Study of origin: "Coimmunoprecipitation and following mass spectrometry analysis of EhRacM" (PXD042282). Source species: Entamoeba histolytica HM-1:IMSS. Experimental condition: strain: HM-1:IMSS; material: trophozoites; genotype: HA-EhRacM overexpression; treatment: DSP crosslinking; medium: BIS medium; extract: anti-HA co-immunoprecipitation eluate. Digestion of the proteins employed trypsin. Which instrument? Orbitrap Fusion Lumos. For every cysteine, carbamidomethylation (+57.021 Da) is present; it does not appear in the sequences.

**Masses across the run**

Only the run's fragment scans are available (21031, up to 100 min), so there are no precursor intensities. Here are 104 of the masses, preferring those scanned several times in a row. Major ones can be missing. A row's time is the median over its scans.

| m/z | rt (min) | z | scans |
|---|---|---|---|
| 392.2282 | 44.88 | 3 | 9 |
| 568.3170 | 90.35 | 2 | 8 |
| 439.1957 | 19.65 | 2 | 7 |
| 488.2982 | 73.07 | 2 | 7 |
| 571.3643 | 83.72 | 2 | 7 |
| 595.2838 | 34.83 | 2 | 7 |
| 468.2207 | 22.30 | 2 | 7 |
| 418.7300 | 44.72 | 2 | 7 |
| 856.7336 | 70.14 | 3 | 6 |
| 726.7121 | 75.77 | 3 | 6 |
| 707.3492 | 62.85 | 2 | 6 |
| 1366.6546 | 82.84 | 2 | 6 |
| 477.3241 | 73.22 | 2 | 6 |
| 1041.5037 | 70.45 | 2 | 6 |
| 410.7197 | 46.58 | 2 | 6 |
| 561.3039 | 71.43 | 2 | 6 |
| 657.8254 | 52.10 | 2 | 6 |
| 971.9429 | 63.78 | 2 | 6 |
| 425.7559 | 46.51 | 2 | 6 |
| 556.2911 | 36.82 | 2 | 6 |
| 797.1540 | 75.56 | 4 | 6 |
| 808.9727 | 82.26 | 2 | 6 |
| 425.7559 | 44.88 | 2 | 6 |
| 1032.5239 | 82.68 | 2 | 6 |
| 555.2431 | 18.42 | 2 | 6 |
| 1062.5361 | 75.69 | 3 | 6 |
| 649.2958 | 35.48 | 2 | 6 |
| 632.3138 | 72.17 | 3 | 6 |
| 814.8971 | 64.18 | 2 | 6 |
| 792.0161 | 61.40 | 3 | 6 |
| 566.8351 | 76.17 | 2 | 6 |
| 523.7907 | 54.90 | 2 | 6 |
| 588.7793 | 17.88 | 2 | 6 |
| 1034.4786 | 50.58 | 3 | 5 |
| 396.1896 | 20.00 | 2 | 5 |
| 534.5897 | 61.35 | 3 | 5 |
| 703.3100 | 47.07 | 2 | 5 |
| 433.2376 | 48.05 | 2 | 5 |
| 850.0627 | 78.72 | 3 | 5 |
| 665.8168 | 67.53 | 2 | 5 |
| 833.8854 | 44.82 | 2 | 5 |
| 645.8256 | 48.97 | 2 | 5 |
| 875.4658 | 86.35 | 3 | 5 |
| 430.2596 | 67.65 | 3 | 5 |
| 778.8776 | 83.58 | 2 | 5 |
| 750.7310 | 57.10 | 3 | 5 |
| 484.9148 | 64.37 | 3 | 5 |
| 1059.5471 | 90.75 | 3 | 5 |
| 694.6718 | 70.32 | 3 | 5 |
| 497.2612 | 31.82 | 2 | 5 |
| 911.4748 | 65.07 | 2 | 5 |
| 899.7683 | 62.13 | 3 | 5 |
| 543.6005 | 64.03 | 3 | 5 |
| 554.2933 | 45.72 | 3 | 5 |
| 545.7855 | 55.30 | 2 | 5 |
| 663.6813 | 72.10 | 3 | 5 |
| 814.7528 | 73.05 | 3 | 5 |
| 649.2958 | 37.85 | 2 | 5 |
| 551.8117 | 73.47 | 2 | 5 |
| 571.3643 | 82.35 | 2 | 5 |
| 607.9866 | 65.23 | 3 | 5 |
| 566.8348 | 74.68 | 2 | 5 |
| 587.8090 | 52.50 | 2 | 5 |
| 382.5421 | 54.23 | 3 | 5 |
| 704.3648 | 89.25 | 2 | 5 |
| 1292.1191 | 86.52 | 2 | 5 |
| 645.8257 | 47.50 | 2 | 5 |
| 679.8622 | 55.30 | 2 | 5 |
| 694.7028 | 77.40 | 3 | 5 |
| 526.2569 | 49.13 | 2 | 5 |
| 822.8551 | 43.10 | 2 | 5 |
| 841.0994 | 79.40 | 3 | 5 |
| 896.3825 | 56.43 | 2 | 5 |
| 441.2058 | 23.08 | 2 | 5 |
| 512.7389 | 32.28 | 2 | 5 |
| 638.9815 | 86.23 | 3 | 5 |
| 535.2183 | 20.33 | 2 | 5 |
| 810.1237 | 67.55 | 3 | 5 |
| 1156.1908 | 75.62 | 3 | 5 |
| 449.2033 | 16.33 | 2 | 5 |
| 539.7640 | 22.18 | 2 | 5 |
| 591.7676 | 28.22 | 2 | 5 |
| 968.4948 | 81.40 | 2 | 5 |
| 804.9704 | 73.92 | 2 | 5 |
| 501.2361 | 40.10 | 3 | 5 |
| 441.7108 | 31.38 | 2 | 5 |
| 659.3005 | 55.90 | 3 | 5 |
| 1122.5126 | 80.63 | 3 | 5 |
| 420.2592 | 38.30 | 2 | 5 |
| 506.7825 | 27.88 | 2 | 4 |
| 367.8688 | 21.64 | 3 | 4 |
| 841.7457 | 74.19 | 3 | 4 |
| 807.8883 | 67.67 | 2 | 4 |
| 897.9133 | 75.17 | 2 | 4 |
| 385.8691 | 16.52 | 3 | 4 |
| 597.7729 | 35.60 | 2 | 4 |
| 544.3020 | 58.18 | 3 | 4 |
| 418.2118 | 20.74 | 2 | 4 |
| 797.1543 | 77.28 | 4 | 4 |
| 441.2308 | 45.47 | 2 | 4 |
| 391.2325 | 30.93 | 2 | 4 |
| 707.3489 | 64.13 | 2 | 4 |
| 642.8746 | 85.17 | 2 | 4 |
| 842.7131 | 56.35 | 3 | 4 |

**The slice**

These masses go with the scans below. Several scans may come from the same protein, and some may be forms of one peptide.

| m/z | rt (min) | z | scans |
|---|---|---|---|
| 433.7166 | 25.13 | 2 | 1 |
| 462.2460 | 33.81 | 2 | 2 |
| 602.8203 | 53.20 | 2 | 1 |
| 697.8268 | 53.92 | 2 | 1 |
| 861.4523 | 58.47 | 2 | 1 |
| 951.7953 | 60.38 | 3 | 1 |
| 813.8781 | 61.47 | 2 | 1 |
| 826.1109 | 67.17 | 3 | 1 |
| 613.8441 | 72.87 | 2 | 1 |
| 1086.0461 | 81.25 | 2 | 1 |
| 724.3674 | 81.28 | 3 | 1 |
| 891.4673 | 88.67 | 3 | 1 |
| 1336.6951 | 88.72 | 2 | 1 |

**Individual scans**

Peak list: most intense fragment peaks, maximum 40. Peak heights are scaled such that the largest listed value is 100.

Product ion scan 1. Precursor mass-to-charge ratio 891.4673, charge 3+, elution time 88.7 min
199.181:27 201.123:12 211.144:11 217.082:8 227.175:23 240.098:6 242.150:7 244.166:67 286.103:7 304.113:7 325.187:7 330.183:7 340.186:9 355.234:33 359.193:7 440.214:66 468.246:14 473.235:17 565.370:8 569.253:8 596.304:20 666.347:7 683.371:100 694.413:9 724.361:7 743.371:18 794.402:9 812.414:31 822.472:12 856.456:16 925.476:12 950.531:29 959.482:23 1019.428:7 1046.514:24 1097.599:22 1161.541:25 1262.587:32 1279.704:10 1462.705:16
Peak labels: 244.166 (y2) | 359.193 (y3) | 473.235 (y4) | 683.371 (y6) | 812.414 (y7) | 959.482 (y8) | 1046.514 (y9) | 1161.541 (y10) | 1262.587 (y11) | 1462.705 (y13) | 227.175 (b2) | 355.234 (b3) | 565.370 (b5) | 694.413 (b6) | 822.472 (b7) | 950.531 (b8) | 1097.599 (b9) | 666.347 (y6-NH3) | 794.402 (y7-H2O) | 1279.704 (b11-H2O) | 199.181 (a2) | 201.123 (int IS) | 211.144 (int PI) | 217.082 (int TD) | 242.150 (int LQ) | 286.103 (int TDS-H2O) | 304.113 (int TDS) | 325.187 (int PIN) | 340.186 (int PIE) | 440.214 (int PIND) | 468.246 (int QPIE) | 596.304 (int PIEQQ) | 743.371 (int PIEQQF)
First choice: LLQPIEQQFISITDSFEPINDPK
Confidence: 99%

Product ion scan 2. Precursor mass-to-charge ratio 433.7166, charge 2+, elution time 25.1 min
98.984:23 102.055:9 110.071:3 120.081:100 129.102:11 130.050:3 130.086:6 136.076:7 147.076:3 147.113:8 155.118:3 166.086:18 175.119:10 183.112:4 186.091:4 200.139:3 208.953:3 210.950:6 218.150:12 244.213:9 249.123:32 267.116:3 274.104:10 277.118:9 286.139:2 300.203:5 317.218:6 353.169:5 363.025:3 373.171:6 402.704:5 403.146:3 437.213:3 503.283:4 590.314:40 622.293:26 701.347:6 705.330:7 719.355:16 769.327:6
Peak labels: 147.113 (y1) | 218.150 (y2) | 317.218 (y3) | 503.283 (y5) | 590.314 (y6) | 719.355 (y7) | 277.118 (b2) | 129.102 (y1-H2O) | 130.086 (y1-NH3) | 200.139 (y2-H2O) | 701.347 (y7-H2O) | 249.123 (a2) | 274.104 (int ESG) | 286.139 (int GEV) | 373.171 (int SGEV) | 403.146 (int ESGE) | 102.055 (imm. E) | 120.081 (imm. F)
First choice: FESGEVAK
Confidence: 99%

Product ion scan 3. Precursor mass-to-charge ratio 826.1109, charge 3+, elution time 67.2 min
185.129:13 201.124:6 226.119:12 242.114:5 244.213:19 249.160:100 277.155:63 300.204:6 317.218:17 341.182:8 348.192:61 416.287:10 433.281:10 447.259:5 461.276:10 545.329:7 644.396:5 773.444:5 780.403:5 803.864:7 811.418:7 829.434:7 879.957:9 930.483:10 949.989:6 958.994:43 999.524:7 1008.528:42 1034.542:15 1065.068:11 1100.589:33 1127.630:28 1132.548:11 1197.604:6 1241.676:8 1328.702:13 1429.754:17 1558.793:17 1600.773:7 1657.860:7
Peak labels: 317.218 (y3) | 416.287 (y4) | 545.329 (y5) | 644.396 (y6) | 773.444 (y7) | 1127.630 (y10) | 1241.676 (y11) | 1328.702 (y12) | 1429.754 (y13) | 1558.793 (y14) | 1657.860 (y15) | 829.434 (y15++) | 879.957 (y16++) | 930.483 (y17++) | 958.994 (y18++) | 1008.528 (y19++) | 1065.068 (y20++) | 1100.589 (y21++) | 277.155 (b2) | 348.192 (b3) | 461.276 (b4) | 949.989 (y18-H2O++) | 999.524 (y19-H2O++) | 249.160 (a2) | 433.281 (a4) | 185.129 (int IA) | 201.124 (int TV)
First choice: YIAIVGTTVETSNPEKEVEVGLK
Confidence: 99%

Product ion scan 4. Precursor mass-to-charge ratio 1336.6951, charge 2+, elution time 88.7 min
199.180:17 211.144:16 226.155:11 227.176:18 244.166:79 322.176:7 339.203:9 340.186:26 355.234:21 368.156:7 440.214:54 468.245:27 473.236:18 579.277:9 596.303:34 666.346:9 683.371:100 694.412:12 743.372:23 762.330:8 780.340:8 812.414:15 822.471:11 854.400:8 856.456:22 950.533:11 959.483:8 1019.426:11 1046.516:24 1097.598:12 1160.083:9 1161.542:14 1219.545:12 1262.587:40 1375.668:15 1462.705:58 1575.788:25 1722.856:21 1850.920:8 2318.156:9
The same neutral mass as scan 1, at another charge and at about the same time. Shared peaks include that scan's y4, y6, y7, y8, y9, y10, y11 and y13.
Peak labels: 244.166 (y2) | 473.236 (y4) | 683.371 (y6) | 812.414 (y7) | 959.483 (y8) | 1046.516 (y9) | 1161.542 (y10) | 1262.587 (y11) | 1375.668 (y12) | 1462.705 (y13) | 1575.788 (y14) | 1722.856 (y15) | 1850.920 (y16) | 2318.156 (y20) | 227.176 (b2) | 355.234 (b3) | 694.412 (b6) | 822.471 (b7) | 950.533 (b8) | 1097.598 (b9) | 226.155 (y2-H2O) | 666.346 (y6-NH3) | 199.180 (a2) | 211.144 (int PI) | 322.176 (int PIE-H2O) | 339.203 (int LQP) | 340.186 (int PIE) | 440.214 (int PIND) | 468.245 (int QPIE) | 596.303 (int PIEQQ) | 743.372 (int PIEQQF)
First choice: LLQPIEQQFISITDSFEPINDPK
Confidence: 99%

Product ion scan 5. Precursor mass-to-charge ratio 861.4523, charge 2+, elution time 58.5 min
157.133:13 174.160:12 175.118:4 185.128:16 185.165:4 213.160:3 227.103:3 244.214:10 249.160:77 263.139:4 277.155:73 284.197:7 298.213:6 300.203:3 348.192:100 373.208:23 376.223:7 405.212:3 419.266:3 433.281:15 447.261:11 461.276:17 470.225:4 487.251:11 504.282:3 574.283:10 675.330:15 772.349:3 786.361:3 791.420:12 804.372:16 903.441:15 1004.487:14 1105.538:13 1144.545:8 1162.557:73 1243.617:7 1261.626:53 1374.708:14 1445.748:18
Against scan 3, this peptide measures about 754.42 Da lighter. Recurring here: scan 3's b2, b3 and b4. Shifted by that mass: scan 3's y10 to 373.208 (y3 here), y11 to 487.251 (y4 here), y12 to 574.283 (y5 here), y13 to 675.330 (y6 here), y14 to 804.372 (y7 here).
Peak labels: 373.208 (y3) | 487.251 (y4) | 574.283 (y5) | 675.330 (y6) | 804.372 (y7) | 903.441 (y8) | 1004.487 (y9) | 1105.538 (y10) | 1162.557 (y11) | 1261.626 (y12) | 1374.708 (y13) | 1445.748 (y14) | 277.155 (b2) | 348.192 (b3) | 461.276 (b4) | 470.225 (y4-NH3) | 786.361 (y7-H2O) | 1144.545 (y11-H2O) | 1243.617 (y12-H2O) | 249.160 (a2) | 433.281 (a4) | 157.133 (int IA-CO) | 185.128 (int IA) | 185.165 (int IV-CO) | 213.160 (int IV) | 227.103 (int PE) | 284.197 (int AIV) | 298.213 (int IAI)
First choice: YIAIVGTTVETSNPEK
Confidence: 99%

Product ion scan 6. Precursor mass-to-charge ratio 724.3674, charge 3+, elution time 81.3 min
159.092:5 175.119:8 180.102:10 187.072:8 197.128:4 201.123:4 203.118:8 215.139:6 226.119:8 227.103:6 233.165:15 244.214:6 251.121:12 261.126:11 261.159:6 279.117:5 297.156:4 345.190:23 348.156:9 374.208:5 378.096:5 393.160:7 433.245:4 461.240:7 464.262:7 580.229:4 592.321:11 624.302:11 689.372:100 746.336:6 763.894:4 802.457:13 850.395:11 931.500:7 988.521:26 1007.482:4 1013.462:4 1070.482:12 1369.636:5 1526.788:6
Peak labels: 175.119 (y1) | 464.262 (y4) | 592.321 (y5) | 689.372 (y6) | 345.190 (y6++) | 802.457 (y7) | 931.500 (y8) | 988.521 (y9) | 348.156 (b3) | 461.240 (b4) | 624.302 (b5) | 850.395 (b7) | 1013.462 (b8) | 1070.482 (b9) | 1369.636 (b12) | 433.245 (a4) | 187.072 (int GE) | 226.119 (int PQ) | 227.103 (int PE) | 261.126 (int PY) | 297.156 (int PQA) | 374.208 (int PYI)
First choice: SPYIYPEYGLGELPQAFAR
Confidence: 99%

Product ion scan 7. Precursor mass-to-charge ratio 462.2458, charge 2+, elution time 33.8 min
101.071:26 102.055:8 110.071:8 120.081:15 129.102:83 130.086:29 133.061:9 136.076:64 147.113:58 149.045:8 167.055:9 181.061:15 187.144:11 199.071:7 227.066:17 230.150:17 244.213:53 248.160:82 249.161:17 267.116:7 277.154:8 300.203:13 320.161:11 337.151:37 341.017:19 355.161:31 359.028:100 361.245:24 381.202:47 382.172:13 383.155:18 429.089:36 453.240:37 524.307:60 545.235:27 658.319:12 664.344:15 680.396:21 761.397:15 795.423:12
Peak labels: 147.113 (y1) | 248.160 (y2) | 361.245 (y3) | 524.307 (y4) | 680.396 (y6) | 795.423 (y7) | 129.102 (y1-H2O) | 130.086 (y1-NH3) | 230.150 (y2-H2O) | 227.066 (b2-NH3) | 382.172 (b4-H2O) | 383.155 (b4-NH3) | 545.235 (b5-H2O) | 658.319 (b6-H2O) | 101.071 (a1) | 453.240 (p-H2O++) | 249.161 (int YI-CO) | 277.154 (int YI) | 320.161 (int GVY) | 136.076 (imm. Y)
First choice: QDGVYITK
Confidence: 99%

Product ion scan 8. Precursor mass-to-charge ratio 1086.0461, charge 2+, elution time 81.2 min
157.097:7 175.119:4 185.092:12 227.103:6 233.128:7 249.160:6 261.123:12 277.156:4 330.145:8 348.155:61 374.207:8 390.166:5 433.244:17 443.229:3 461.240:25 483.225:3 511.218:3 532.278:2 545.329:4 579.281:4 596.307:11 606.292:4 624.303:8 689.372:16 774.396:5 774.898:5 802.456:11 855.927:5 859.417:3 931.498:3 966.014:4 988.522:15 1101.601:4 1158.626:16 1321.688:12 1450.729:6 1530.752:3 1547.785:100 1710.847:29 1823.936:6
Same neutral mass as scan 6, at another charge and at about the same time. Recurring here: scan 6's b3, b4, b5, y1, y6, y7, y8 and y9.
Peak labels: 175.119 (y1) | 689.372 (y6) | 802.456 (y7) | 931.498 (y8) | 988.522 (y9) | 1101.601 (y10) | 1158.626 (y11) | 1321.688 (y12) | 1450.729 (y13) | 1547.785 (y14) | 774.396 (y14++) | 1710.847 (y15) | 855.927 (y15++) | 1823.936 (y16) | 185.092 (b2) | 348.155 (b3) | 461.240 (b4) | 624.303 (b5) | 1530.752 (y14-NH3) | 330.145 (b3-H2O) | 443.229 (b4-H2O) | 606.292 (b5-H2O) | 157.097 (a2) | 433.244 (a4) | 596.307 (a5) | 227.103 (int PE) | 233.128 (int PY-CO) | 249.160 (int YI-CO) | 261.123 (int PY) | 277.156 (int YI) | 374.207 (int PYI) | 390.166 (int YPE) | 774.898 (y14++ M+1)
First choice: SPYIYPEYGLGELPQAFAR
Confidence: 99%

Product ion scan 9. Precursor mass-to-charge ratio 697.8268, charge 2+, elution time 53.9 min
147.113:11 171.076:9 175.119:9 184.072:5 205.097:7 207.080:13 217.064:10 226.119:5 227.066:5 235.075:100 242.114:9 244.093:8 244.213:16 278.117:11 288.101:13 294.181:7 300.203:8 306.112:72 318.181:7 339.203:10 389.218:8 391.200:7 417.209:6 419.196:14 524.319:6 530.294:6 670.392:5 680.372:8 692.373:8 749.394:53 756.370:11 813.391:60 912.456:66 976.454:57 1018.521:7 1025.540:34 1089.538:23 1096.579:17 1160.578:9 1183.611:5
Peak labels: 175.119 (y1) | 756.370 (y6) | 813.391 (y7) | 976.454 (y8) | 1089.538 (y9) | 1160.578 (y10) | 235.075 (b2) | 306.112 (b3) | 419.196 (b4) | 692.373 (y6-CH4SO) | 749.394 (y7-CH4SO) | 912.456 (y8-CH4SO) | 1025.540 (y9-CH4SO) | 1096.579 (y10-CH4SO) | 1183.611 (y11-CH4SO) | 171.076 (b2-CH4SO) | 217.064 (b2-H2O) | 242.114 (b3-CH4SO) | 288.101 (b3-H2O) | 207.080 (a2) | 278.117 (a3) | 391.200 (a4)
First choice: M[Oxidation]SALYGGTYM[Oxidation]LR
Confidence: 99%

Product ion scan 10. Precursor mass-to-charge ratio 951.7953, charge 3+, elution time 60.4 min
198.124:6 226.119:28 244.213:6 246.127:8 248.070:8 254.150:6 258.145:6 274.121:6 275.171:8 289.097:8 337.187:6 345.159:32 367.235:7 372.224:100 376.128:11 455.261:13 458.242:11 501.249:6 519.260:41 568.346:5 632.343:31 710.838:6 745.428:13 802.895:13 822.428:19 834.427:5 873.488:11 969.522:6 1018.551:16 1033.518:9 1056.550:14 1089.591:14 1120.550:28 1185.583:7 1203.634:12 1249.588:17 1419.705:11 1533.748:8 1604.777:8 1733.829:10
Peak labels: 275.171 (y2) | 372.224 (y3) | 519.260 (y4) | 632.343 (y5) | 745.428 (y6) | 873.488 (y7) | 1033.518 (y8) | 1120.550 (y9) | 1249.588 (y10) | 345.159 (b3) | 458.242 (b4) | 822.428 (b7) | 1018.551 (b9) | 1089.591 (b10) | 1203.634 (b11) | 1419.705 (b13) | 1533.748 (b14) | 1604.777 (b15) | 802.895 (b15++) | 1733.829 (b16) | 258.145 (y2-NH3) | 455.261 (y4-CH4SO) | 501.249 (y4-H2O) | 568.346 (y5-CH4SO) | 969.522 (y8-CH4SO) | 1056.550 (y9-CH4SO) | 198.124 (int PQ-CO) | 226.119 (int PQ) | 246.127 (int IC-CO) | 248.070 (int SC) | 274.121 (int IC) | 289.097 (int CQ) | 376.128 (int SCQ)
First choice: AICILNHPVANTDNAESCQIIM[Oxidation]PQK
Confidence: 99%

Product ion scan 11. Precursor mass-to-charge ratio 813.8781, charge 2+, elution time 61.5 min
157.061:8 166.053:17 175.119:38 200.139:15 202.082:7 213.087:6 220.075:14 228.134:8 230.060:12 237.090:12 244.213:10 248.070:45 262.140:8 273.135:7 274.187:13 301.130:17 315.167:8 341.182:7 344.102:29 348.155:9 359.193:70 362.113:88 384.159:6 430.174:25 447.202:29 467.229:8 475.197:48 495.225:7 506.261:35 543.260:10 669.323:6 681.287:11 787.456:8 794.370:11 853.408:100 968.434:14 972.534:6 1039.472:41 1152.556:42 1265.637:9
Peak labels: 262.140 (y2) | 359.193 (y3) | 506.261 (y4) | 669.323 (y5) | 853.408 (y7) | 968.434 (y8) | 1039.472 (y9) | 1152.556 (y10) | 1265.637 (y11) | 248.070 (b2) | 362.113 (b3) | 475.197 (b4) | 341.182 (y3-H2O) | 230.060 (b2-H2O) | 344.102 (b3-H2O) | 220.075 (a2) | 447.202 (a4) | 200.139 (int NI-CO) | 202.082 (int SN) | 213.087 (int DP) | 228.134 (int NI) | 315.167 (int SNI) | 348.155 (int PSY) | 495.225 (int PSYF)
First choice: CSNIIADPSYFPDK
Confidence: 99%

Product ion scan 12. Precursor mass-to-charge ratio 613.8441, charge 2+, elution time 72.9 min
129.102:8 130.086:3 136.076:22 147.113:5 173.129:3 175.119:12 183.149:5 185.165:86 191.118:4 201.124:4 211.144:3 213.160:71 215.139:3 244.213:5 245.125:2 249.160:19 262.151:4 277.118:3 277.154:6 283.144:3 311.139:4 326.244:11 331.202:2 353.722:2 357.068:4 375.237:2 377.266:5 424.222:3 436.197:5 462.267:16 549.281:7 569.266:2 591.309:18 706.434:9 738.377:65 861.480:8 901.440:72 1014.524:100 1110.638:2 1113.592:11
Peak labels: 175.119 (y1) | 262.151 (y2) | 375.237 (y3) | 462.267 (y4) | 591.309 (y5) | 738.377 (y6) | 901.440 (y7) | 1014.524 (y8) | 1113.592 (y9) | 213.160 (b2) | 326.244 (b3) | 245.125 (y2-NH3) | 185.165 (a2) | 173.129 (int SL-CO) | 201.124 (int SL) | 249.160 (int LY-CO) | 277.118 (int FE) | 277.154 (int LY) | 283.144 (int YF-CO) | 311.139 (int YF) | 424.222 (int LYF) | 136.076 (imm. Y)
First choice: IVLYFESLSR
Confidence: 99%

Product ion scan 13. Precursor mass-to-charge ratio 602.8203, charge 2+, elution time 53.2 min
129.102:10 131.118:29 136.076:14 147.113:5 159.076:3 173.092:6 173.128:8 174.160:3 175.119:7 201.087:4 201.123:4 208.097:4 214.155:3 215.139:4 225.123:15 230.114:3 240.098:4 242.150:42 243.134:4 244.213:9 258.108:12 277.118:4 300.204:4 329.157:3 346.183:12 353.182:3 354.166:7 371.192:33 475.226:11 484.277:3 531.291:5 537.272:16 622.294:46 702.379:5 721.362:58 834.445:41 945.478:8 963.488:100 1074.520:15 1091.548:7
Peak labels: 175.119 (y1) | 346.183 (y3) | 475.226 (y4) | 622.294 (y5) | 721.362 (y6) | 834.445 (y7) | 963.488 (y8) | 1091.548 (y9) | 242.150 (b2) | 371.192 (b3) | 484.277 (b4) | 329.157 (y3-NH3) | 945.478 (y8-H2O) | 1074.520 (y9-NH3) | 537.272 (y9-H2O++) | 225.123 (b2-NH3) | 353.182 (b3-H2O) | 354.166 (b3-NH3) | 214.155 (a2) | 215.139 (int EI-CO) | 230.114 (int QE-CO) | 240.098 (int QE-H2O) | 243.134 (int EI) | 258.108 (int QE) | 277.118 (int FE)
First choice: IQEIVFENGR
Confidence: 99%

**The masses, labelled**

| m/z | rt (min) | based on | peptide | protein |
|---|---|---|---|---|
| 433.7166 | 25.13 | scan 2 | FESGEVAK | Rab GDP dissociation inhibitor (B1N309) |
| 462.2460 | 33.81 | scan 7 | QDGVYITK | Rab GDP dissociation inhibitor (B1N309) |
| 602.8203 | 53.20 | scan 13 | IQEIVFENGR | Rab GDP dissociation inhibitor (B1N309) |
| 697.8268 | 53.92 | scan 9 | M[Oxidation]SALYGGTYM[Oxidation]LR | Rab GDP dissociation inhibitor (B1N309) |
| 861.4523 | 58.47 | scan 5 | YIAIVGTTVETSNPEK | Rab GDP dissociation inhibitor (B1N309) |
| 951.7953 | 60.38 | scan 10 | AICILNHPVANTDNAESCQIIM[Oxidation]PQK | Rab GDP dissociation inhibitor (B1N309) |
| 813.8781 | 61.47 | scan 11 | CSNIIADPSYFPDK | Rab GDP dissociation inhibitor (B1N309) |
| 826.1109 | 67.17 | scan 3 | YIAIVGTTVETSNPEKEVEVGLK | Rab GDP dissociation inhibitor (B1N309) |
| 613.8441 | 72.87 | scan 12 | IVLYFESLSR | Rab GDP dissociation inhibitor (B1N309) |
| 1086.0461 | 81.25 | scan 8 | SPYIYPEYGLGELPQAFAR | Rab GDP dissociation inhibitor (B1N309) |
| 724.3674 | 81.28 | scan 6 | SPYIYPEYGLGELPQAFAR | Rab GDP dissociation inhibitor (B1N309) |
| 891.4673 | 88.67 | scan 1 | LLQPIEQQFISITDSFEPINDPK | Rab GDP dissociation inhibitor (B1N309) |
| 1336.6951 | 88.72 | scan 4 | LLQPIEQQFISITDSFEPINDPK | Rab GDP dissociation inhibitor (B1N309) |

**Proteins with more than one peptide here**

- Scans 1, 2, 3, 4, 5, 6, 7, 8, 9, 10, 11, 12 and 13: 11 peptides of Rab GDP dissociation inhibitor (EHI_167060, B1N309). These scans cover residues 208-217, 221-251, 254-263, 269-290, 300-324 and 349-402 of its 439 residues.